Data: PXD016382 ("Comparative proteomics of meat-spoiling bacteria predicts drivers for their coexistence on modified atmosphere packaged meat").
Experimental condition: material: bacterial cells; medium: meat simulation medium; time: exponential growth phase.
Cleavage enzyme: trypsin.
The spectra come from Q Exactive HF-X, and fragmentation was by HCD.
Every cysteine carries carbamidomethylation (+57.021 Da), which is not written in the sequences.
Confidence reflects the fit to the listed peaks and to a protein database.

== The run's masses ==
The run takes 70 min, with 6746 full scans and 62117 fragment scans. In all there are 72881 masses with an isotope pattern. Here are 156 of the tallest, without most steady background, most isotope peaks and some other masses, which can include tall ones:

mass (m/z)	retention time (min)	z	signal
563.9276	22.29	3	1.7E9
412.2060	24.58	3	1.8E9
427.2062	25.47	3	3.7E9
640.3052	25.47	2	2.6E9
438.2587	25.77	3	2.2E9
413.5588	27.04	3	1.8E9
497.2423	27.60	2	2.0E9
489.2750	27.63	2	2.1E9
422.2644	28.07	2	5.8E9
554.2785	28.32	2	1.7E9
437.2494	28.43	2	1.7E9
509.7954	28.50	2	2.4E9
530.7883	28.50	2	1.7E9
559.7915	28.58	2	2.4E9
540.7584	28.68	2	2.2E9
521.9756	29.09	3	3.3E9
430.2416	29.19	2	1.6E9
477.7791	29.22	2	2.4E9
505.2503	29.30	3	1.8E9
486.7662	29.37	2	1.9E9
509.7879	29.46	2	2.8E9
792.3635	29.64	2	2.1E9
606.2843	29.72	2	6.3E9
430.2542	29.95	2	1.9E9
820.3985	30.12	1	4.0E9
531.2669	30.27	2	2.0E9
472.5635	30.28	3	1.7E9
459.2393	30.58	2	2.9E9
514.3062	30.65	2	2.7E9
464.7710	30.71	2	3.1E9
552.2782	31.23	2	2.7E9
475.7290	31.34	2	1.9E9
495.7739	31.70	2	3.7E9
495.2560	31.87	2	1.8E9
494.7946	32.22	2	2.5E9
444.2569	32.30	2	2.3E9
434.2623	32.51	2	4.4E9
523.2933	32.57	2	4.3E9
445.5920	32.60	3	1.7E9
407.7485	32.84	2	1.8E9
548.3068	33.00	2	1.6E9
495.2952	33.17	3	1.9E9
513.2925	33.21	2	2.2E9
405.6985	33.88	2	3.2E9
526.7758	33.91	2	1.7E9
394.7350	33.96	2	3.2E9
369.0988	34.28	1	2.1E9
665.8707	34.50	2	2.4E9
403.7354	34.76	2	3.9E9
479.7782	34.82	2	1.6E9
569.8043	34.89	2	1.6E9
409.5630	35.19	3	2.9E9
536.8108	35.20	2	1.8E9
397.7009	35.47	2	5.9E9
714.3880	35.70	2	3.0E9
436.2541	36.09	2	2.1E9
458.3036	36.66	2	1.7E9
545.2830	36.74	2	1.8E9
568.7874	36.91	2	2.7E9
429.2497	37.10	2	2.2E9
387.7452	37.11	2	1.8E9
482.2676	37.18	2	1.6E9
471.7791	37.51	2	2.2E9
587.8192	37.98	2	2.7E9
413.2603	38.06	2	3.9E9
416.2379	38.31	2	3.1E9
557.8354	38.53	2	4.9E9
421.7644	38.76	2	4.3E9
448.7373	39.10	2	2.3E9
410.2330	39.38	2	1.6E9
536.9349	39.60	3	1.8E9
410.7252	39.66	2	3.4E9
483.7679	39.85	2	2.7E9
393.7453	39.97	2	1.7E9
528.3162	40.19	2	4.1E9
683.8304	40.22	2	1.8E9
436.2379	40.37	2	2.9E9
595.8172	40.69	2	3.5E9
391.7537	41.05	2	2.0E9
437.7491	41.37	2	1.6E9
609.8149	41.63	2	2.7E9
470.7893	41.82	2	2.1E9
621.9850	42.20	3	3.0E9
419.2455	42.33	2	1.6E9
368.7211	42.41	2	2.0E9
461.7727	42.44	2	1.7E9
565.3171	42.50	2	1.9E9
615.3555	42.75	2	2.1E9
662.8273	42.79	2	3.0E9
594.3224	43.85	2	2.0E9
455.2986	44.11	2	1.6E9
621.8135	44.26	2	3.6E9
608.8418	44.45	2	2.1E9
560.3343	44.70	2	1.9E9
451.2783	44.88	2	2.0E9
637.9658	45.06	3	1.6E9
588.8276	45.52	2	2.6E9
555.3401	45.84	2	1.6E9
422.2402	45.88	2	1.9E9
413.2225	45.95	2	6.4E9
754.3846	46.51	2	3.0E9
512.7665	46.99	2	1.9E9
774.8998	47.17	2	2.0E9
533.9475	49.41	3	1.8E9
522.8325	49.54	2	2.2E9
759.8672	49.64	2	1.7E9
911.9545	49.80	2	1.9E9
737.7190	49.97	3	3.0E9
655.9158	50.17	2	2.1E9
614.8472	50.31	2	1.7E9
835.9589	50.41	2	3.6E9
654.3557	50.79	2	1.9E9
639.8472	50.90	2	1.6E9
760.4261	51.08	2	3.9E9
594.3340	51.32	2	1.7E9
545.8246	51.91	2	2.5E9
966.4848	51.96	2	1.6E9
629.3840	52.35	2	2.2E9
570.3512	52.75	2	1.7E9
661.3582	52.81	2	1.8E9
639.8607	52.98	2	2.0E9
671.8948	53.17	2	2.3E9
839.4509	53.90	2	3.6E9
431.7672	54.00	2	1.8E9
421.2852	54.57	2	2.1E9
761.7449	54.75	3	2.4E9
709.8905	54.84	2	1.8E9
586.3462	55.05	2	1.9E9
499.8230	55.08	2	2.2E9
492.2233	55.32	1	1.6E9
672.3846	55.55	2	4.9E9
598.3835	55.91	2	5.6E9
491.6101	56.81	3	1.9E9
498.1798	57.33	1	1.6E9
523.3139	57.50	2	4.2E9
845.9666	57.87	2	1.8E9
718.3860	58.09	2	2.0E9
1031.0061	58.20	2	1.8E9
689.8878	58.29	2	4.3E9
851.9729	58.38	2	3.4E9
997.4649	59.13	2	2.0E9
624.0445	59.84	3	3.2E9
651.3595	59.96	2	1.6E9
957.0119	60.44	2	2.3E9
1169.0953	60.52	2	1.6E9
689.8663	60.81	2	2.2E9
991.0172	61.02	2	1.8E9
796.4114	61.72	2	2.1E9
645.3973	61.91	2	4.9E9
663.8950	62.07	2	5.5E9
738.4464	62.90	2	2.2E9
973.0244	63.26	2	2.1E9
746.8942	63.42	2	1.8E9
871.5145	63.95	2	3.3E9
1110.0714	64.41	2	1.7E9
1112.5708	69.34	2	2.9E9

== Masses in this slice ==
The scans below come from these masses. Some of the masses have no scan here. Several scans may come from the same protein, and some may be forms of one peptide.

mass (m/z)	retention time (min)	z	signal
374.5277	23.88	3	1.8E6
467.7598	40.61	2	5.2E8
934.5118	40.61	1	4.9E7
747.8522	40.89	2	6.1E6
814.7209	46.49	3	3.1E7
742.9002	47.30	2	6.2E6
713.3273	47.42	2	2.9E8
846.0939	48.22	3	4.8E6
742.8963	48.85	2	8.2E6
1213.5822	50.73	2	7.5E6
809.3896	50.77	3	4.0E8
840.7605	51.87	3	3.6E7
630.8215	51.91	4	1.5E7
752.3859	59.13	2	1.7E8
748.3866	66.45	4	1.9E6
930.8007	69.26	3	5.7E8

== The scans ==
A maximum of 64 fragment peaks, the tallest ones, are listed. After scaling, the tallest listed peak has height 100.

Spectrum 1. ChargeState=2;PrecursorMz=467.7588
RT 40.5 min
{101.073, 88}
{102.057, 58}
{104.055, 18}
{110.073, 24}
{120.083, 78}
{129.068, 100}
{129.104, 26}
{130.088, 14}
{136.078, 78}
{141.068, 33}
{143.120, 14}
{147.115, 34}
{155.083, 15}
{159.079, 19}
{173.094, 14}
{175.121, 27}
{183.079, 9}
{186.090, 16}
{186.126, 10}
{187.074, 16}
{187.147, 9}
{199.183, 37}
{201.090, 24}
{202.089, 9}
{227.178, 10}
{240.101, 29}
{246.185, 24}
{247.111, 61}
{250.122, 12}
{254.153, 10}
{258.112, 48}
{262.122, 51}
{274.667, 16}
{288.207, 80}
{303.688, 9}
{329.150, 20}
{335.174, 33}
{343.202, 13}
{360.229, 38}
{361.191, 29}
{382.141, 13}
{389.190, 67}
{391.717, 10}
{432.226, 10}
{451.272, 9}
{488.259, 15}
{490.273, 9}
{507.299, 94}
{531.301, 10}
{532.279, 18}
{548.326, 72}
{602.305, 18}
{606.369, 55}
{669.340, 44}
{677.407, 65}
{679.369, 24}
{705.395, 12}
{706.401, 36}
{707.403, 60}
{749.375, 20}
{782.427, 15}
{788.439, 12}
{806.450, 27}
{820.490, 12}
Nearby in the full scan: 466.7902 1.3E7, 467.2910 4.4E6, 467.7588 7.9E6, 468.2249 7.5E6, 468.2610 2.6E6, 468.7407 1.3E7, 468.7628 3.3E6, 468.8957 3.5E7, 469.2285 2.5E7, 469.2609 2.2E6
Match: GAEAVFNVK
Confidence in the match: firm
Peak identities:
{101.073, 88} a2
{102.057, 58} imm(E)
{104.055, 18} n/a
{110.073, 24} n/a
{120.083, 78} imm(F)
{129.068, 100} b2
{129.104, 26} y1-H2O
{130.088, 14} y1-NH3
{136.078, 78} n/a
{141.068, 33} n/a
{143.120, 14} n/a
{147.115, 34} y1
{155.083, 15} n/a
{159.079, 19} n/a
{173.094, 14} n/a
{175.121, 27} n/a
{183.079, 9} n/a
{186.090, 16} n/a
{186.126, 10} n/a
{187.074, 16} n/a
{187.147, 9} n/a
{199.183, 37} n/a
{201.090, 24} n/a
{202.089, 9} n/a
{227.178, 10} n/a
{240.101, 29} b3-H2O
{246.185, 24} y2
{247.111, 61} n/a
{250.122, 12} n/a
{254.153, 10} y4²⁺
{258.112, 48} b3
{262.122, 51} n/a
{274.667, 16} n/a
{288.207, 80} n/a
{303.688, 9} y5²⁺
{329.150, 20} b4
{335.174, 33} n/a
{343.202, 13} y3-NH3
{360.229, 38} y3
{361.191, 29} int VFN
{382.141, 13} n/a
{389.190, 67} n/a
{391.717, 10} n/a
{432.226, 10} n/a
{451.272, 9} n/a
{488.259, 15} n/a
{490.273, 9} y4-NH3
{507.299, 94} y4
{531.301, 10} n/a
{532.279, 18} n/a
{548.326, 72} n/a
{602.305, 18} n/a
{606.369, 55} y5
{669.340, 44} n/a
{677.407, 65} y6
{679.369, 24} n/a
{705.395, 12} n/a
{706.401, 36} n/a
{707.403, 60} n/a
{749.375, 20} n/a
{782.427, 15} n/a
{788.439, 12} y7-H2O
{806.450, 27} y7
{820.490, 12} n/a

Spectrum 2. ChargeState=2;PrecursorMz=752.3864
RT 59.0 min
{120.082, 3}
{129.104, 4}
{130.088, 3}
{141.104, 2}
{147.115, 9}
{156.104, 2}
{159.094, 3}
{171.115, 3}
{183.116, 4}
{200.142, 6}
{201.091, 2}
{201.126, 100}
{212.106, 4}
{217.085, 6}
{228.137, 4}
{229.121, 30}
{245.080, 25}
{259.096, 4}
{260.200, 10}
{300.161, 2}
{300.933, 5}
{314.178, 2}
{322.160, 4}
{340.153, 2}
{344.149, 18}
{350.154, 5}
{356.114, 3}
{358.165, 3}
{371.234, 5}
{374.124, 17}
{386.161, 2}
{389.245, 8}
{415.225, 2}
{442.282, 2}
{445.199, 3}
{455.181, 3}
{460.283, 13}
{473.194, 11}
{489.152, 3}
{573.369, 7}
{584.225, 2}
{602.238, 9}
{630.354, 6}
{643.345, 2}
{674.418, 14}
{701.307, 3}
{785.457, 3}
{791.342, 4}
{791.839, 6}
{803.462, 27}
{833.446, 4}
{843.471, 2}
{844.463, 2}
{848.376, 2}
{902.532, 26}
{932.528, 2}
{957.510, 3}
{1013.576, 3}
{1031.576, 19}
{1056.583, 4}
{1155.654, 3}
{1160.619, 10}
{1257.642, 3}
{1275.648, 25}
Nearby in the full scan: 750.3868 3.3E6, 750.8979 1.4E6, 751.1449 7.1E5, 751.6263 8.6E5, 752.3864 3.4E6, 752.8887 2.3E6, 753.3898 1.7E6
Match: DIDEEVETLAELK
Confidence in the match: firm
Peak identities:
{120.082, 3} n/a
{129.104, 4} y1-H2O
{130.088, 3} y1-NH3
{141.104, 2} n/a
{147.115, 9} y1
{156.104, 2} n/a
{159.094, 3} n/a
{171.115, 3} n/a
{183.116, 4} n/a
{200.142, 6} n/a
{201.091, 2} int AE
{201.126, 100} a2
{212.106, 4} n/a
{217.085, 6} int DE-CO
{228.137, 4} n/a
{229.121, 30} b2
{245.080, 25} int DE
{259.096, 4} int EE
{260.200, 10} y2
{300.161, 2} n/a
{300.933, 5} n/a
{314.178, 2} int LAE
{322.160, 4} n/a
{340.153, 2} int IDE-H2O
{344.149, 18} b3
{350.154, 5} n/a
{356.114, 3} int DEE-H2O
{358.165, 3} int IDE
{371.234, 5} y3-H2O
{374.124, 17} int DEE
{386.161, 2} n/a
{389.245, 8} y3
{415.225, 2} int ETLA
{442.282, 2} n/a
{445.199, 3} a4
{455.181, 3} b4-H2O
{460.283, 13} y4
{473.194, 11} b4
{489.152, 3} n/a
{573.369, 7} y5
{584.225, 2} b5-H2O
{602.238, 9} b5
{630.354, 6} n/a
{643.345, 2} n/a
{674.418, 14} y6
{701.307, 3} b6
{785.457, 3} y7-H2O
{791.342, 4} n/a
{791.839, 6} n/a
{803.462, 27} y7
{833.446, 4} n/a
{843.471, 2} n/a
{844.463, 2} n/a
{848.376, 2} n/a
{902.532, 26} y8
{932.528, 2} n/a
{957.510, 3} n/a
{1013.576, 3} n/a
{1031.576, 19} y9
{1056.583, 4} n/a
{1155.654, 3} n/a
{1160.619, 10} y10
{1257.642, 3} y11-H2O
{1275.648, 25} y11

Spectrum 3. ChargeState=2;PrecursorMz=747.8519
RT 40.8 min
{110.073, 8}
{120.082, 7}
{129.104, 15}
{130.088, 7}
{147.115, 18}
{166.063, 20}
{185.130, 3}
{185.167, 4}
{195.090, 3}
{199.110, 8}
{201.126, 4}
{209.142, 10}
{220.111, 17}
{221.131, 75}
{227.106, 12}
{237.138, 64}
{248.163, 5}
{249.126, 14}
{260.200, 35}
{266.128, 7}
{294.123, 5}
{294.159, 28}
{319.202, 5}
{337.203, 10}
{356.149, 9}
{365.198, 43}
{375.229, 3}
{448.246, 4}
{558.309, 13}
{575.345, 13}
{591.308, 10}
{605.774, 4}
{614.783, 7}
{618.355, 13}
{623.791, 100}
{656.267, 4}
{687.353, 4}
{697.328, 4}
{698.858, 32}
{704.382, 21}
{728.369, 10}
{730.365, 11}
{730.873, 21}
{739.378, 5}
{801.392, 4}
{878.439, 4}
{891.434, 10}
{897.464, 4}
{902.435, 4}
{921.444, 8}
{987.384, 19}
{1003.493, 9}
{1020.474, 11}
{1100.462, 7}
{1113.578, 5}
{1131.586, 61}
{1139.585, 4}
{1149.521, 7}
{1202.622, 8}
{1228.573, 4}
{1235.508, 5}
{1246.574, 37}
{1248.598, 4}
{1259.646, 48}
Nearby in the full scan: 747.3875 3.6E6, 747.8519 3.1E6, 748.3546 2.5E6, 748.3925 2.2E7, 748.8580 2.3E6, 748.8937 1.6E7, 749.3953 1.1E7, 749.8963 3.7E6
Match: TFPEEYHSEDLK
Confidence in the match: firm
Peak identities:
{110.073, 8} imm(H)
{120.082, 7} imm(F)
{129.104, 15} y1-H2O
{130.088, 7} y1-NH3
{147.115, 18} y1
{166.063, 20} n/a
{185.130, 3} n/a
{185.167, 4} n/a
{195.090, 3} n/a
{199.110, 8} n/a
{201.126, 4} n/a
{209.142, 10} n/a
{220.111, 17} n/a
{221.131, 75} a2
{227.106, 12} n/a
{237.138, 64} n/a
{248.163, 5} n/a
{249.126, 14} b2
{260.200, 35} y2
{266.128, 7} n/a
{294.123, 5} n/a
{294.159, 28} n/a
{319.202, 5} n/a
{337.203, 10} n/a
{356.149, 9} int PEE
{365.198, 43} n/a
{375.229, 3} y3
{448.246, 4} n/a
{558.309, 13} n/a
{575.345, 13} n/a
{591.308, 10} y5
{605.774, 4} n/a
{614.783, 7} y10-H2O²⁺
{618.355, 13} n/a
{623.791, 100} y10²⁺
{656.267, 4} n/a
{687.353, 4} n/a
{697.328, 4} y11²⁺
{698.858, 32} n/a
{704.382, 21} n/a
{728.369, 10} y6
{730.365, 11} n/a
{730.873, 21} n/a
{739.378, 5} n/a
{801.392, 4} n/a
{878.439, 4} n/a
{891.434, 10} y7
{897.464, 4} n/a
{902.435, 4} n/a
{921.444, 8} n/a
{987.384, 19} n/a
{1003.493, 9} n/a
{1020.474, 11} y8
{1100.462, 7} n/a
{1113.578, 5} n/a
{1131.586, 61} n/a
{1139.585, 4} n/a
{1149.521, 7} y9
{1202.622, 8} n/a
{1228.573, 4} y10-H2O
{1235.508, 5} b10
{1246.574, 37} y10
{1248.598, 4} n/a
{1259.646, 48} n/a

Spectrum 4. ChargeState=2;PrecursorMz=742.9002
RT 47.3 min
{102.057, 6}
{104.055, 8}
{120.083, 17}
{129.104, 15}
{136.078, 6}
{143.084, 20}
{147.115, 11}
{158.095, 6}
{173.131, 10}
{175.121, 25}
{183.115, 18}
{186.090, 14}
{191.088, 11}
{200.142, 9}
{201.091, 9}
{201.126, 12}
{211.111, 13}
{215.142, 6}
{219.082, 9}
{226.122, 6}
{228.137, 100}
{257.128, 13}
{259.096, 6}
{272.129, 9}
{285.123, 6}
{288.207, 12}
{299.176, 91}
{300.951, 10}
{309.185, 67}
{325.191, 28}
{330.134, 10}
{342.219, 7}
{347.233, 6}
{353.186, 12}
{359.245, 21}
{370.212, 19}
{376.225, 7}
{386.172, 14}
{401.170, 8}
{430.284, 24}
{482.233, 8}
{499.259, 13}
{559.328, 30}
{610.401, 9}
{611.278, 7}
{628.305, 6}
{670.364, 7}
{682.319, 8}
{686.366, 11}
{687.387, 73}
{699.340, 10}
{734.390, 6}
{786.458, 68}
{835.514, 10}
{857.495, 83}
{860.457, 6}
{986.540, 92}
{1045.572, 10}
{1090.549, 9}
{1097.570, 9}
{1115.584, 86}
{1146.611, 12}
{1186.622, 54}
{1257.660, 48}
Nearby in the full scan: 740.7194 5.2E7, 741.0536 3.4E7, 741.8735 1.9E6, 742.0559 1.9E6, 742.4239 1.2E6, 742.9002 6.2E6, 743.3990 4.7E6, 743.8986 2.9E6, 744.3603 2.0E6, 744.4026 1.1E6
Match: LNAAEEAVQEAAIR
Confidence in the match: firm
Peak identities:
{102.057, 6} imm(E)
{104.055, 8} n/a
{120.083, 17} n/a
{129.104, 15} n/a
{136.078, 6} n/a
{143.084, 20} int AA
{147.115, 11} n/a
{158.095, 6} y1-NH3
{173.131, 10} n/a
{175.121, 25} y1
{183.115, 18} n/a
{186.090, 14} int NA
{191.088, 11} n/a
{200.142, 9} a2
{201.091, 9} int AE
{201.126, 12} n/a
{211.111, 13} b2-NH3
{215.142, 6} n/a
{219.082, 9} n/a
{226.122, 6} n/a
{228.137, 100} b2
{257.128, 13} int NAA
{259.096, 6} int EE
{272.129, 9} int AAE
{285.123, 6} n/a
{288.207, 12} y2
{299.176, 91} b3
{300.951, 10} n/a
{309.185, 67} n/a
{325.191, 28} n/a
{330.134, 10} int AEE
{342.219, 7} y3-NH3
{347.233, 6} n/a
{353.186, 12} b4-NH3
{359.245, 21} y3
{370.212, 19} b4
{376.225, 7} n/a
{386.172, 14} int NAAE
{401.170, 8} int AAEE
{430.284, 24} y4
{482.233, 8} b5-NH3
{499.259, 13} b5
{559.328, 30} y5
{610.401, 9} n/a
{611.278, 7} b6-NH3
{628.305, 6} b6
{670.364, 7} y6-NH3
{682.319, 8} b7-NH3
{686.366, 11} n/a
{687.387, 73} y6
{699.340, 10} b7
{734.390, 6} parent-NH3²⁺
{786.458, 68} y7
{835.514, 10} n/a
{857.495, 83} y8
{860.457, 6} n/a
{986.540, 92} y9
{1045.572, 10} n/a
{1090.549, 9} n/a
{1097.570, 9} y10-H2O
{1115.584, 86} y10
{1146.611, 12} n/a
{1186.622, 54} y11
{1257.660, 48} y12

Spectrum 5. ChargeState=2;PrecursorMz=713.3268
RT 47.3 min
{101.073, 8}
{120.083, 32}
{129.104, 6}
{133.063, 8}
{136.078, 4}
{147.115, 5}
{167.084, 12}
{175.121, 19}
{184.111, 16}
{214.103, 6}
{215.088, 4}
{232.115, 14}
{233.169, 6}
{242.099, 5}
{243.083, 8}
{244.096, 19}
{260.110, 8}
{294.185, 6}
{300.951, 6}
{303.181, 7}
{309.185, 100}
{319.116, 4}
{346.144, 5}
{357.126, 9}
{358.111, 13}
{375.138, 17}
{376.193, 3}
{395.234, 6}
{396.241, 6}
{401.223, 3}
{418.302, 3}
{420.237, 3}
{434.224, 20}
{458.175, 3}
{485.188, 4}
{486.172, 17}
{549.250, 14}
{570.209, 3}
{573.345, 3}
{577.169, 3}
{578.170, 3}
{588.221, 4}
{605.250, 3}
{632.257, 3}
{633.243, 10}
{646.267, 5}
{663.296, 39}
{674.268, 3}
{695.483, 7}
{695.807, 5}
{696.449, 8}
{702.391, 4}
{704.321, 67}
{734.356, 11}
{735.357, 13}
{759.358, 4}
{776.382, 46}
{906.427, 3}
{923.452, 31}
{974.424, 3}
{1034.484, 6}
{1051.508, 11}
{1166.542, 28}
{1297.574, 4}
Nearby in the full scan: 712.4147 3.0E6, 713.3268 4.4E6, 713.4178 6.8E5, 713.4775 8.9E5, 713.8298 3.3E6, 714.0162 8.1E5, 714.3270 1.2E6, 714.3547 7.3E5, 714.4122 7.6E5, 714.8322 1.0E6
Match: QMDQFLNDMQR
Confidence in the match: firm
Peak identities:
{101.073, 8} a1
{120.083, 32} imm(F)
{129.104, 6} n/a
{133.063, 8} n/a
{136.078, 4} n/a
{147.115, 5} n/a
{167.084, 12} n/a
{175.121, 19} y1
{184.111, 16} n/a
{214.103, 6} n/a
{215.088, 4} n/a
{232.115, 14} a2
{233.169, 6} n/a
{242.099, 5} b2-H2O
{243.083, 8} b2-NH3
{244.096, 19} int DQ
{260.110, 8} b2
{294.185, 6} n/a
{300.951, 6} n/a
{303.181, 7} y2
{309.185, 100} n/a
{319.116, 4} n/a
{346.144, 5} n/a
{357.126, 9} b3-H2O
{358.111, 13} b3-NH3
{375.138, 17} b3
{376.193, 3} n/a
{395.234, 6} n/a
{396.241, 6} n/a
{401.223, 3} n/a
{418.302, 3} n/a
{420.237, 3} n/a
{434.224, 20} y3
{458.175, 3} n/a
{485.188, 4} b4-H2O
{486.172, 17} b4-NH3
{549.250, 14} y4
{570.209, 3} n/a
{573.345, 3} n/a
{577.169, 3} n/a
{578.170, 3} n/a
{588.221, 4} n/a
{605.250, 3} n/a
{632.257, 3} b5-H2O
{633.243, 10} b5-NH3
{646.267, 5} y5-NH3
{663.296, 39} y5
{674.268, 3} n/a
{695.483, 7} n/a
{695.807, 5} n/a
{696.449, 8} n/a
{702.391, 4} n/a
{704.321, 67} parent-H2O²⁺
{734.356, 11} n/a
{735.357, 13} n/a
{759.358, 4} y6-NH3
{776.382, 46} y6
{906.427, 3} y7-NH3
{923.452, 31} y7
{974.424, 3} b8-H2O
{1034.484, 6} y8-NH3
{1051.508, 11} y8
{1166.542, 28} y9
{1297.574, 4} y10

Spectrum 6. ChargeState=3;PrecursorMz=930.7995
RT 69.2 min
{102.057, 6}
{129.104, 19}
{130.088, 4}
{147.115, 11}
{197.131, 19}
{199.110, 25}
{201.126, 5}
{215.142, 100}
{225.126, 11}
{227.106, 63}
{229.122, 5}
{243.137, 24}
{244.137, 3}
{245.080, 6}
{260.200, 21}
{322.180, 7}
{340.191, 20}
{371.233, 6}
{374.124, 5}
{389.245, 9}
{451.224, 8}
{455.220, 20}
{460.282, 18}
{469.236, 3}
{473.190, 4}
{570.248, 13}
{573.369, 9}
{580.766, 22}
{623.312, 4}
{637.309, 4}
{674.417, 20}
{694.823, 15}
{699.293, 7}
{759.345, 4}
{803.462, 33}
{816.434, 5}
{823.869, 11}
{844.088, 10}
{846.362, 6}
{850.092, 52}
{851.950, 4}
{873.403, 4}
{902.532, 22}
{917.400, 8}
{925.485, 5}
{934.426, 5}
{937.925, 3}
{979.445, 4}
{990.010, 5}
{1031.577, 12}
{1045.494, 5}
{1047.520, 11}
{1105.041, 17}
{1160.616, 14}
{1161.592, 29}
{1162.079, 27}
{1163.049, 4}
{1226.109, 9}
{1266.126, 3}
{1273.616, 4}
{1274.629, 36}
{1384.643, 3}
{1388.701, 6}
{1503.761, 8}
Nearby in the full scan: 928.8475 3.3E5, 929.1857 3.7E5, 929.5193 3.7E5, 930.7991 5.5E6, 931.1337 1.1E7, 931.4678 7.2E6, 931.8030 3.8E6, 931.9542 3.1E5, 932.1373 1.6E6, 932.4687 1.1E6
Relative to scan 2, the neutral mass is about 1286.62 Da heavier. Recurring here: that scan's y3, y4, y5, y6, y7, y8, y9 and y10.
Match: ELPELDDEFAKDIDEEVETLAELK
Confidence in the match: firm
Peak identities:
{102.057, 6} a1
{129.104, 19} y1-H2O
{130.088, 4} y1-NH3
{147.115, 11} y1
{197.131, 19} n/a
{199.110, 25} int PE-CO
{201.126, 5} int LD-CO
{215.142, 100} a2
{225.126, 11} b2-H2O
{227.106, 63} int PE
{229.122, 5} int LD
{243.137, 24} b2
{244.137, 3} n/a
{245.080, 6} int DE
{260.200, 21} y2
{322.180, 7} b3-H2O
{340.191, 20} b3
{371.233, 6} y3-H2O
{374.124, 5} int DEE
{389.245, 9} y3
{451.224, 8} b4-H2O
{455.220, 20} int PELD
{460.282, 18} y4
{469.236, 3} b4
{473.190, 4} int ELDD
{570.248, 13} int PELDD
{573.369, 9} y5
{580.766, 22} n/a
{623.312, 4} n/a
{637.309, 4} n/a
{674.417, 20} y6
{694.823, 15} n/a
{699.293, 7} int PELDDE
{759.345, 4} n/a
{803.462, 33} y7
{816.434, 5} y14²⁺
{823.869, 11} n/a
{844.088, 10} n/a
{846.362, 6} n/a
{850.092, 52} y22³⁺
{851.950, 4} y15²⁺
{873.403, 4} n/a
{902.532, 22} y8
{917.400, 8} n/a
{925.485, 5} y16²⁺
{934.426, 5} n/a
{937.925, 3} n/a
{979.445, 4} n/a
{990.010, 5} y17²⁺
{1031.577, 12} y9
{1045.494, 5} n/a
{1047.520, 11} y18²⁺
{1105.041, 17} y19²⁺
{1160.616, 14} y10
{1161.592, 29} n/a
{1162.079, 27} n/a
{1163.049, 4} n/a
{1226.109, 9} y21²⁺
{1266.126, 3} y22-NH3²⁺
{1273.616, 4} n/a
{1274.629, 36} y22²⁺
{1384.643, 3} b12-H2O
{1388.701, 6} n/a
{1503.761, 8} y13

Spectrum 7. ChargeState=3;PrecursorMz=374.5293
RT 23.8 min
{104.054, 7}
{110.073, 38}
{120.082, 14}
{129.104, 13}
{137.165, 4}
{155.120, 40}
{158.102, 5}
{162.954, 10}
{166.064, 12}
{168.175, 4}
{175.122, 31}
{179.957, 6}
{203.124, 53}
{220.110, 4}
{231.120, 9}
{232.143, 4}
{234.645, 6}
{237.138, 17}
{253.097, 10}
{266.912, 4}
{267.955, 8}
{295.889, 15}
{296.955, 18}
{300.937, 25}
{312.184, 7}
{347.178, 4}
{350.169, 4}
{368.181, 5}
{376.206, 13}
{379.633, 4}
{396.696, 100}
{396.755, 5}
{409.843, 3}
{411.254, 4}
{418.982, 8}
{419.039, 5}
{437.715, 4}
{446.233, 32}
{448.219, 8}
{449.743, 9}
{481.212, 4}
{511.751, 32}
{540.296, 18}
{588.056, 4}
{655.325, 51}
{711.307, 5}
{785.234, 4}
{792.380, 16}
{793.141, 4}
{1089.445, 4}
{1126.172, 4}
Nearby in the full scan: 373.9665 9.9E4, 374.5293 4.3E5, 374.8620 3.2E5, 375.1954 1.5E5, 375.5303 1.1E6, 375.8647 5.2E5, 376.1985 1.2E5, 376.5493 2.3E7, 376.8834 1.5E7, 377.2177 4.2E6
Match: VMVHDEVHR
Confidence in the match: firm
Peak identities:
{104.054, 7} imm(M)
{110.073, 38} imm(H)
{120.082, 14} n/a
{129.104, 13} n/a
{137.165, 4} n/a
{155.120, 40} n/a
{158.102, 5} n/a
{162.954, 10} n/a
{166.064, 12} n/a
{168.175, 4} n/a
{175.122, 31} y1
{179.957, 6} n/a
{203.124, 53} a2
{220.110, 4} n/a
{231.120, 9} b2
{232.143, 4} n/a
{234.645, 6} n/a
{237.138, 17} int VH
{253.097, 10} int HD
{266.912, 4} n/a
{267.955, 8} n/a
{295.889, 15} n/a
{296.955, 18} n/a
{300.937, 25} n/a
{312.184, 7} y2
{347.178, 4} n/a
{350.169, 4} n/a
{368.181, 5} int MVH
{376.206, 13} n/a
{379.633, 4} n/a
{396.696, 100} y6²⁺
{396.755, 5} n/a
{409.843, 3} n/a
{411.254, 4} y3
{418.982, 8} n/a
{419.039, 5} n/a
{437.715, 4} y7-NH3²⁺
{446.233, 32} y7²⁺
{448.219, 8} n/a
{449.743, 9} n/a
{481.212, 4} int VHDE
{511.751, 32} y8²⁺
{540.296, 18} y4
{588.056, 4} n/a
{655.325, 51} y5
{711.307, 5} n/a
{785.234, 4} n/a
{792.380, 16} y6
{793.141, 4} n/a
{1089.445, 4} n/a
{1126.172, 4} n/a

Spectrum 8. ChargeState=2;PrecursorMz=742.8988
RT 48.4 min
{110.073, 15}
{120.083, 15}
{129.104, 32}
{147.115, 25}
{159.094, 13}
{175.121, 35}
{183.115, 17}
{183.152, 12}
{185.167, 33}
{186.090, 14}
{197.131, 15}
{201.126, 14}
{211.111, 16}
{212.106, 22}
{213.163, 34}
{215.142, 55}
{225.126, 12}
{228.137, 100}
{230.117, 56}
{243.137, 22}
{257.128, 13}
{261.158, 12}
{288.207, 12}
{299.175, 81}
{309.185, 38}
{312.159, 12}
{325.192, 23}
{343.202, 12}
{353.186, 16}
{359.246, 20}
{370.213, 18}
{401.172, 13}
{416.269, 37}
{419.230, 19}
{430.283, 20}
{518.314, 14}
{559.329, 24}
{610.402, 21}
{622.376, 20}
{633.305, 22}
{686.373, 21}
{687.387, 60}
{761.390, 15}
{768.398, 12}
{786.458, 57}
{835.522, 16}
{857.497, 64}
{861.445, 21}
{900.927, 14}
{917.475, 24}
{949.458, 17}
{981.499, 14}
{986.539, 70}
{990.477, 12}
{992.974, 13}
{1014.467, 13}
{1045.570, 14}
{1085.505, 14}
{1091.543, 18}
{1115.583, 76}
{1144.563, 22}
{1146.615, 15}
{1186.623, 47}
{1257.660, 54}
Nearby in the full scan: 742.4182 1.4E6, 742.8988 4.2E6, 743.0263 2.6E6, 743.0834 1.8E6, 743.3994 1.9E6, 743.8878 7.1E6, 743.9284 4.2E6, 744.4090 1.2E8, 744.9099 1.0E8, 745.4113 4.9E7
The same precursor as scan 4. The peaks in common include scan 4's y5, y6, y7, y8, y9, y10, y11 and y12.
Match: LNAAEEAVQEAAIR
Confidence in the match: firm
Peak identities:
{110.073, 15} n/a
{120.083, 15} n/a
{129.104, 32} n/a
{147.115, 25} n/a
{159.094, 13} n/a
{175.121, 35} y1
{183.115, 17} n/a
{183.152, 12} n/a
{185.167, 33} n/a
{186.090, 14} int NA
{197.131, 15} n/a
{201.126, 14} n/a
{211.111, 16} b2-NH3
{212.106, 22} n/a
{213.163, 34} n/a
{215.142, 55} n/a
{225.126, 12} n/a
{228.137, 100} b2
{230.117, 56} n/a
{243.137, 22} n/a
{257.128, 13} int NAA
{261.158, 12} n/a
{288.207, 12} y2
{299.175, 81} b3
{309.185, 38} n/a
{312.159, 12} n/a
{325.192, 23} n/a
{343.202, 12} n/a
{353.186, 16} b4-NH3
{359.246, 20} y3
{370.213, 18} b4
{401.172, 13} int AAEE
{416.269, 37} n/a
{419.230, 19} n/a
{430.283, 20} y4
{518.314, 14} n/a
{559.329, 24} y5
{610.402, 21} n/a
{622.376, 20} n/a
{633.305, 22} n/a
{686.373, 21} n/a
{687.387, 60} y6
{761.390, 15} n/a
{768.398, 12} n/a
{786.458, 57} y7
{835.522, 16} n/a
{857.497, 64} y8
{861.445, 21} n/a
{900.927, 14} n/a
{917.475, 24} n/a
{949.458, 17} n/a
{981.499, 14} n/a
{986.539, 70} y9
{990.477, 12} n/a
{992.974, 13} n/a
{1014.467, 13} n/a
{1045.570, 14} n/a
{1085.505, 14} n/a
{1091.543, 18} n/a
{1115.583, 76} y10
{1144.563, 22} n/a
{1146.615, 15} n/a
{1186.623, 47} y11
{1257.660, 54} y12

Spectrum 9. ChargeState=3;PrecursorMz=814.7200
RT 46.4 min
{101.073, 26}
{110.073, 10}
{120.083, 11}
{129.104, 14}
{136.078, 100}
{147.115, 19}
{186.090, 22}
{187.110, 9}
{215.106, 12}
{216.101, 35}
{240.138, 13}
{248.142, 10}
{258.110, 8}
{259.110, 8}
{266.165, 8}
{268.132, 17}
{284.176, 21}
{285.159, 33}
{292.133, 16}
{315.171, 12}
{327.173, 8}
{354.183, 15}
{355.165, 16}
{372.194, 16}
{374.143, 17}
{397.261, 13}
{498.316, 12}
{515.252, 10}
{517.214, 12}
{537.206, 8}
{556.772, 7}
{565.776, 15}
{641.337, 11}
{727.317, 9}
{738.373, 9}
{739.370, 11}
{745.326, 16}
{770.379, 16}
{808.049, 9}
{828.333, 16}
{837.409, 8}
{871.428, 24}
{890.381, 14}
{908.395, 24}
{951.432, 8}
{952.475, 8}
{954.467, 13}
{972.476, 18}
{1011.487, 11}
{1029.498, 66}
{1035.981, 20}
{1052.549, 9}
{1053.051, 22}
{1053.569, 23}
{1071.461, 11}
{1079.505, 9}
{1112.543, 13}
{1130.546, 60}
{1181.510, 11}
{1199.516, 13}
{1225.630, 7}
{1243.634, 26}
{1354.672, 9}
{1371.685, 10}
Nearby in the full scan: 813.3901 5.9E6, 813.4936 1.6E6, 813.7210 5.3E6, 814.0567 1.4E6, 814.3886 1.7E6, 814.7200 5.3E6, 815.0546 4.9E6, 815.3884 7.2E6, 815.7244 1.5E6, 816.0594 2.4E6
Match: QGVSPEM(ox)YYQLTGTTEEDLHK
Confidence in the match: firm
Peak identities:
{101.073, 26} a1
{110.073, 10} imm(H)
{120.083, 11} n/a
{129.104, 14} y1-H2O
{136.078, 100} imm(Y)
{147.115, 19} y1
{186.090, 22} b2
{187.110, 9} int VS
{215.106, 12} n/a
{216.101, 35} n/a
{240.138, 13} n/a
{248.142, 10} n/a
{258.110, 8} n/a
{259.110, 8} n/a
{266.165, 8} y2-H2O
{268.132, 17} b3-NH3
{284.176, 21} y2
{285.159, 33} b3
{292.133, 16} int YQ
{315.171, 12} n/a
{327.173, 8} n/a
{354.183, 15} b4-H2O
{355.165, 16} b4-NH3
{372.194, 16} b4
{374.143, 17} int PEM(ox)
{397.261, 13} y3
{498.316, 12} n/a
{515.252, 10} y9²⁺
{517.214, 12} n/a
{537.206, 8} int PEM(ox)Y
{556.772, 7} y10-H2O²⁺
{565.776, 15} y10²⁺
{641.337, 11} y5
{727.317, 9} b7-H2O
{738.373, 9} n/a
{739.370, 11} n/a
{745.326, 16} b7
{770.379, 16} y6
{808.049, 9} n/a
{828.333, 16} int PEM(ox)YYQ
{837.409, 8} n/a
{871.428, 24} y7
{890.381, 14} b8-H2O
{908.395, 24} b8
{951.432, 8} n/a
{952.475, 8} n/a
{954.467, 13} y8-H2O
{972.476, 18} y8
{1011.487, 11} y9-H2O
{1029.498, 66} y9
{1035.981, 20} y17²⁺
{1052.549, 9} n/a
{1053.051, 22} n/a
{1053.569, 23} n/a
{1071.461, 11} b9
{1079.505, 9} y18²⁺
{1112.543, 13} y10-H2O
{1130.546, 60} y10
{1181.510, 11} b10-H2O
{1199.516, 13} b10
{1225.630, 7} y11-H2O
{1243.634, 26} y11
{1354.672, 9} y12-NH3
{1371.685, 10} y12

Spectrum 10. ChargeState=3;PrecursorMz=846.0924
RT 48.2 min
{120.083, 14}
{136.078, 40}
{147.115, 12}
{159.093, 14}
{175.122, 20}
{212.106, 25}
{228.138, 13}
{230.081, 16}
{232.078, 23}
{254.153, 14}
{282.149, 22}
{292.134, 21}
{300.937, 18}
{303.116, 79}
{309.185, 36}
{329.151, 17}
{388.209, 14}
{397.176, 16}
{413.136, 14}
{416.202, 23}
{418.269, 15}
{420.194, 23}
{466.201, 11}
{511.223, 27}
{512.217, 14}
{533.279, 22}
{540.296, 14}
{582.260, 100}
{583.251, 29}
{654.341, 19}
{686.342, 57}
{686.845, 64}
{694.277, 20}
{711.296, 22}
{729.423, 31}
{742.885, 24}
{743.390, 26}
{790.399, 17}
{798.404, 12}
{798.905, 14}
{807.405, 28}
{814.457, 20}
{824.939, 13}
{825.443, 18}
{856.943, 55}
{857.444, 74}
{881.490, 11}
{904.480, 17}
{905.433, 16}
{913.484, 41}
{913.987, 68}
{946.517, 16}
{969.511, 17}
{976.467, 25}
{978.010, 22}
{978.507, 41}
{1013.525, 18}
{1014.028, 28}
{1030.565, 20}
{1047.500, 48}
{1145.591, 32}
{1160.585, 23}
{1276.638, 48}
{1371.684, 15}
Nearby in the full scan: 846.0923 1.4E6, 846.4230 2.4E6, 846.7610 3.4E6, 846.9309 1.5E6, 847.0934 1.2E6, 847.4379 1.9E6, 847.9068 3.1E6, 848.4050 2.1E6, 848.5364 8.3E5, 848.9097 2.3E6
Match: (pyro)-QAVDNAEIVELPHVM(ox)VHDEVHR
Confidence in the match: firm
Peak identities:
{120.083, 14} n/a
{136.078, 40} n/a
{147.115, 12} n/a
{159.093, 14} n/a
{175.122, 20} y1
{212.106, 25} n/a
{228.138, 13} n/a
{230.081, 16} n/a
{232.078, 23} n/a
{254.153, 14} a3
{282.149, 22} b3
{292.134, 21} n/a
{300.937, 18} n/a
{303.116, 79} n/a
{309.185, 36} n/a
{329.151, 17} int VDN
{388.209, 14} n/a
{397.176, 16} b4
{413.136, 14} n/a
{416.202, 23} n/a
{418.269, 15} n/a
{420.194, 23} n/a
{466.201, 11} n/a
{511.223, 27} b5
{512.217, 14} n/a
{533.279, 22} n/a
{540.296, 14} y4
{582.260, 100} b6
{583.251, 29} n/a
{654.341, 19} y11-CH4SO²⁺
{686.342, 57} y11²⁺
{686.845, 64} y11²⁺+i
{694.277, 20} b7-NH3
{711.296, 22} b7
{729.423, 31} n/a
{742.885, 24} y12²⁺
{743.390, 26} y12²⁺+i
{790.399, 17} n/a
{798.404, 12} y13-H2O²⁺
{798.905, 14} y13-H2O²⁺+i
{807.405, 28} y13²⁺
{814.457, 20} n/a
{824.939, 13} y14-CH4SO²⁺
{825.443, 18} y14-CH4SO²⁺+i
{856.943, 55} y14²⁺
{857.444, 74} y14²⁺+i
{881.490, 11} y15-CH4SO²⁺
{904.480, 17} y15-H2O²⁺
{905.433, 16} n/a
{913.484, 41} y15²⁺
{913.987, 68} y15²⁺+i
{946.517, 16} n/a
{969.511, 17} n/a
{976.467, 25} n/a
{978.010, 22} y16²⁺
{978.507, 41} y16²⁺+i
{1013.525, 18} y17²⁺
{1014.028, 28} y17²⁺+i
{1030.565, 20} n/a
{1047.500, 48} n/a
{1145.591, 32} n/a
{1160.585, 23} n/a
{1276.638, 48} n/a
{1371.684, 15} y11
Likely interfering peptide: YQQLIAADGGVVMDGR (2+, m/z 846.93): 292.134 -> b2, 420.194 -> b3, 533.279 -> b4, 790.399 -> y8, 905.433 -> y9, 976.467 -> y10, 1047.500 -> y11, 1160.585 -> y12

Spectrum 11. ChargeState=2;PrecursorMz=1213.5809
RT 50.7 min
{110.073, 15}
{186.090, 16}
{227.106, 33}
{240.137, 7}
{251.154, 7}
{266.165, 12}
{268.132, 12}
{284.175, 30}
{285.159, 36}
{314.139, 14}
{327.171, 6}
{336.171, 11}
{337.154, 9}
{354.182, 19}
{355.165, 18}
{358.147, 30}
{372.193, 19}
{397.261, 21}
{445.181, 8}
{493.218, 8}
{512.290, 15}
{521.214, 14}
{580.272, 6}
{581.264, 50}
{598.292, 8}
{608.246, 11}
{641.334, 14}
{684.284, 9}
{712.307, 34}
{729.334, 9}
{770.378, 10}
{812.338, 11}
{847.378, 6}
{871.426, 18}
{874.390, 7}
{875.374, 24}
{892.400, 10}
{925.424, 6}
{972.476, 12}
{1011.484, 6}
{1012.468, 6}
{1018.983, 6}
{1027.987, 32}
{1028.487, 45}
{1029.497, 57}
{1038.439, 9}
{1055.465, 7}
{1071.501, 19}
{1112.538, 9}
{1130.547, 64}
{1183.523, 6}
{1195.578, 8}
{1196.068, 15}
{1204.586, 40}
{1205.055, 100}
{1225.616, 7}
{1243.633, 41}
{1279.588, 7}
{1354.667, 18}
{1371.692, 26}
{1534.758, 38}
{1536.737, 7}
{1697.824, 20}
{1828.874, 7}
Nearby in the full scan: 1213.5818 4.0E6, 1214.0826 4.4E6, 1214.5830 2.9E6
Relative to scan 9, this peptide measures about 15.99 Da lighter. Recurring here: that scan's y5, y6, y7, y8, y9, y10, y11 and y12. Shifted by that mass, divided by the ion's charge: scan 9's b7 to 729.334, b8 to 892.400, b9 to 1055.465, b10 to 1183.523, y17²⁺ to 1027.987.
Match: QGVSPEMYYQLTGTTEEDLHK
Confidence in the match: firm
Peak identities:
{110.073, 15} imm(H)
{186.090, 16} b2
{227.106, 33} int PE
{240.137, 7} n/a
{251.154, 7} int LH
{266.165, 12} y2-H2O
{268.132, 12} b3-NH3
{284.175, 30} y2
{285.159, 36} b3
{314.139, 14} int SPE
{327.171, 6} n/a
{336.171, 11} n/a
{337.154, 9} n/a
{354.182, 19} b4-H2O
{355.165, 18} b4-NH3
{358.147, 30} int PEM
{372.193, 19} b4
{397.261, 21} y3
{445.181, 8} int SPEM
{493.218, 8} n/a
{512.290, 15} y4
{521.214, 14} int PEMY
{580.272, 6} n/a
{581.264, 50} b6-NH3
{598.292, 8} b6
{608.246, 11} n/a
{641.334, 14} y5
{684.284, 9} int PEMYY
{712.307, 34} b7-NH3
{729.334, 9} b7
{770.378, 10} y6
{812.338, 11} int PEMYYQ
{847.378, 6} n/a
{871.426, 18} y7
{874.390, 7} b8-H2O
{875.374, 24} b8-NH3
{892.400, 10} b8
{925.424, 6} n/a
{972.476, 12} y8
{1011.484, 6} y9-H2O
{1012.468, 6} y9-NH3
{1018.983, 6} y17-H2O²⁺
{1027.987, 32} y17²⁺
{1028.487, 45} y17²⁺+i
{1029.497, 57} y9
{1038.439, 9} b9-NH3
{1055.465, 7} b9
{1071.501, 19} y18²⁺
{1112.538, 9} y10-H2O
{1130.547, 64} y10
{1183.523, 6} b10
{1195.578, 8} n/a
{1196.068, 15} n/a
{1204.586, 40} n/a
{1205.055, 100} parent-NH3²⁺
{1225.616, 7} y11-H2O
{1243.633, 41} y11
{1279.588, 7} b11-NH3
{1354.667, 18} y12-NH3
{1371.692, 26} y12
{1534.758, 38} y13
{1536.737, 7} n/a
{1697.824, 20} y14
{1828.874, 7} y15

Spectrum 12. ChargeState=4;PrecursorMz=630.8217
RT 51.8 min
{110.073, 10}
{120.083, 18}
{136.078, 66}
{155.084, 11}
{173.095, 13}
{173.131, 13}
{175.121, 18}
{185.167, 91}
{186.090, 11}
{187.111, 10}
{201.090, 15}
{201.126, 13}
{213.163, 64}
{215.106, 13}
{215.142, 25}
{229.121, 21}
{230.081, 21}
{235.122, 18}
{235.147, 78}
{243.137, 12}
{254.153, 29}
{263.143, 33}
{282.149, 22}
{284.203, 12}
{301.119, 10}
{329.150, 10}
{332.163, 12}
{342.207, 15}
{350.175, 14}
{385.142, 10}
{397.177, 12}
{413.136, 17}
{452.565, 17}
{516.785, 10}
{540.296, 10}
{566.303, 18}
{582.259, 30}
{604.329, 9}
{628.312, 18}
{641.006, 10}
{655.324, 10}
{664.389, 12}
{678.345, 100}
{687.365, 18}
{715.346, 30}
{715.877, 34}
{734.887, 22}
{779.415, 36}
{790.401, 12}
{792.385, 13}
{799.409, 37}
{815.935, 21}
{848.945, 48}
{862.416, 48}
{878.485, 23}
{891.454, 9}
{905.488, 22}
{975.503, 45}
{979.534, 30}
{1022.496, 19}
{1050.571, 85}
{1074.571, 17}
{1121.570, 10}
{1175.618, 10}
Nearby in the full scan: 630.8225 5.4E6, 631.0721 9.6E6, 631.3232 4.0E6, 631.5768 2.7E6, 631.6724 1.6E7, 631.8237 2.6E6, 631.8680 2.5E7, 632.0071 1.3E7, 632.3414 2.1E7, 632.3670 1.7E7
Relative to scan 10, the neutral mass is about 16.00 Da lighter. The peaks in common include that scan's b3, b4, b6, y1 and y4. Shifted by that mass, divided by the ion's charge: scan 10's y11²⁺ to 678.345, y12²⁺ to 734.887, y13²⁺ to 799.409, y14²⁺ to 848.945, y15²⁺ to 905.488.
Match: (pyro)-QAVDNAEIVELPHVMVHDEVHR
Confidence in the match: firm
Peak identities:
{110.073, 10} imm(H)
{120.083, 18} n/a
{136.078, 66} n/a
{155.084, 11} a2
{173.095, 13} n/a
{173.131, 13} n/a
{175.121, 18} y1
{185.167, 91} n/a
{186.090, 11} n/a
{187.111, 10} n/a
{201.090, 15} n/a
{201.126, 13} n/a
{213.163, 64} n/a
{215.106, 13} n/a
{215.142, 25} n/a
{229.121, 21} n/a
{230.081, 21} n/a
{235.122, 18} n/a
{235.147, 78} n/a
{243.137, 12} n/a
{254.153, 29} a3
{263.143, 33} n/a
{282.149, 22} b3
{284.203, 12} n/a
{301.119, 10} int DNA
{329.150, 10} int VDN
{332.163, 12} n/a
{342.207, 15} int EIV
{350.175, 14} n/a
{385.142, 10} n/a
{397.177, 12} b4
{413.136, 17} n/a
{452.565, 17} y11³⁺
{516.785, 10} n/a
{540.296, 10} y4
{566.303, 18} y14³⁺
{582.259, 30} b6
{604.329, 9} n/a
{628.312, 18} n/a
{641.006, 10} n/a
{655.324, 10} y5
{664.389, 12} n/a
{678.345, 100} y11²⁺
{687.365, 18} n/a
{715.346, 30} n/a
{715.877, 34} n/a
{734.887, 22} y12²⁺
{779.415, 36} n/a
{790.401, 12} y13-H2O²⁺
{792.385, 13} y6
{799.409, 37} y13²⁺
{815.935, 21} n/a
{848.945, 48} y14²⁺
{862.416, 48} n/a
{878.485, 23} n/a
{891.454, 9} y7
{905.488, 22} y15²⁺
{975.503, 45} n/a
{979.534, 30} n/a
{1022.496, 19} y8
{1050.571, 85} n/a
{1074.571, 17} n/a
{1121.570, 10} y9
{1175.618, 10} n/a

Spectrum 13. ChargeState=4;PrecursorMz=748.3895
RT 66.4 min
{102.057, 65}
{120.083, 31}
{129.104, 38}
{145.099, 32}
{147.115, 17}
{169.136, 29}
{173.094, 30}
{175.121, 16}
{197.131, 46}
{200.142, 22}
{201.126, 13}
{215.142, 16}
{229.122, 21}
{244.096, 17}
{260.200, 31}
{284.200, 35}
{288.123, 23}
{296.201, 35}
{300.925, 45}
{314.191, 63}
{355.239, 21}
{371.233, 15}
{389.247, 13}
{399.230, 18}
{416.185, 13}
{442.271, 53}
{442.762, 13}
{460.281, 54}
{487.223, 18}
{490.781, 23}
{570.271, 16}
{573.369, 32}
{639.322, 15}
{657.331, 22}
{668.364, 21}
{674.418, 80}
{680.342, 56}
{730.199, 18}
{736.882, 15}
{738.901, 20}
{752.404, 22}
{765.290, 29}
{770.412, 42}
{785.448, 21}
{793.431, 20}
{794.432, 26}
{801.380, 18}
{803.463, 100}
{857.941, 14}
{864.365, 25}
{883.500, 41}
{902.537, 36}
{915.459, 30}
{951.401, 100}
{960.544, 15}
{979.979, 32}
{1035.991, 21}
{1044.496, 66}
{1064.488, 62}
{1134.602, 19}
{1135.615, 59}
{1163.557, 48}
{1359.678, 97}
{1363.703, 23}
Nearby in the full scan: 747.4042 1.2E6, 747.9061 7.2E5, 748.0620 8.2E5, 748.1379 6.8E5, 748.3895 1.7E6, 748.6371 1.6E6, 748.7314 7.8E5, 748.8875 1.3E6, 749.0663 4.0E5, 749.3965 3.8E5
Match: AKELPELDDEFAKDIDEEVETLAELK with an M+1 precursor
Confidence in the match: firm
Peak identities:
{102.057, 65} imm(E)
{120.083, 31} imm(F)
{129.104, 38} y1-H2O
{145.099, 32} n/a
{147.115, 17} y1
{169.136, 29} n/a
{173.094, 30} n/a
{175.121, 16} n/a
{197.131, 46} n/a
{200.142, 22} b2
{201.126, 13} n/a
{215.142, 16} n/a
{229.122, 21} n/a
{244.096, 17} n/a
{260.200, 31} y2
{284.200, 35} n/a
{288.123, 23} n/a
{296.201, 35} n/a
{300.925, 45} n/a
{314.191, 63} n/a
{355.239, 21} n/a
{371.233, 15} y3-H2O
{389.247, 13} y3
{399.230, 18} n/a
{416.185, 13} n/a
{442.271, 53} b4
{442.762, 13} y8-H2O²⁺
{460.281, 54} y4
{487.223, 18} n/a
{490.781, 23} n/a
{570.271, 16} n/a
{573.369, 32} y5
{639.322, 15} n/a
{657.331, 22} n/a
{668.364, 21} b6
{674.418, 80} y6
{680.342, 56} n/a
{730.199, 18} n/a
{736.882, 15} n/a
{738.901, 20} n/a
{752.404, 22} n/a
{765.290, 29} n/a
{770.412, 42} n/a
{785.448, 21} y7-H2O
{793.431, 20} n/a
{794.432, 26} n/a
{801.380, 18} n/a
{803.463, 100} y7
{857.941, 14} b15²⁺
{864.365, 25} n/a
{883.500, 41} n/a
{902.537, 36} y8
{915.459, 30} b16²⁺
{951.401, 100} n/a
{960.544, 15} n/a
{979.979, 32} b17²⁺
{1035.991, 21} b18-NH3²⁺
{1044.496, 66} b18²⁺
{1064.488, 62} n/a
{1134.602, 19} n/a
{1135.615, 59} n/a
{1163.557, 48} n/a
{1359.678, 97} n/a
{1363.703, 23} n/a

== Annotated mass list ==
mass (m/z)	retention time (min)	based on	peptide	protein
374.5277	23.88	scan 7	VMVHDEVHR	tig
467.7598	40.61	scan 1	GAEAVFNVK	tig
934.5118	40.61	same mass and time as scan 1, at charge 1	GAEAVFNVK	tig
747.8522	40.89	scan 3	TFPEEYHSEDLK	tig
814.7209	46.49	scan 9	QGVSPEM(ox)YYQLTGTTEEDLHK	tig
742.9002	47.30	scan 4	LNAAEEAVQEAAIR	tig
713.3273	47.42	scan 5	QMDQFLNDMQR	tig
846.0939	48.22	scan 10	(pyro)-QAVDNAEIVELPHVM(ox)VHDEVHR	tig
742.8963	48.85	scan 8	LNAAEEAVQEAAIR	tig
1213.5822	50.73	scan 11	QGVSPEMYYQLTGTTEEDLHK	tig
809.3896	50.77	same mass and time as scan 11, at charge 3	QGVSPEMYYQLTGTTEEDLHK	tig
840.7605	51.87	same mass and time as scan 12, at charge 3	(pyro)-QAVDNAEIVELPHVMVHDEVHR	tig
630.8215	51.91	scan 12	(pyro)-QAVDNAEIVELPHVMVHDEVHR	tig
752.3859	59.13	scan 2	DIDEEVETLAELK	tig
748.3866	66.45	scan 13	AKELPELDDEFAKDIDEEVETLAELK with an M+1 precursor	tig
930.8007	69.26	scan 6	ELPELDDEFAKDIDEEVETLAELK	tig

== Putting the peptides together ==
- Scans 1, 2, 3, 4, 5, 6, 7, 8, 9, 10, 11, 12 and 13: 10 peptides of Trigger factor (tig, A0A4R9CHU2). These scans cover residues 217-237, 243-268 and 280-347 of its 426 residues.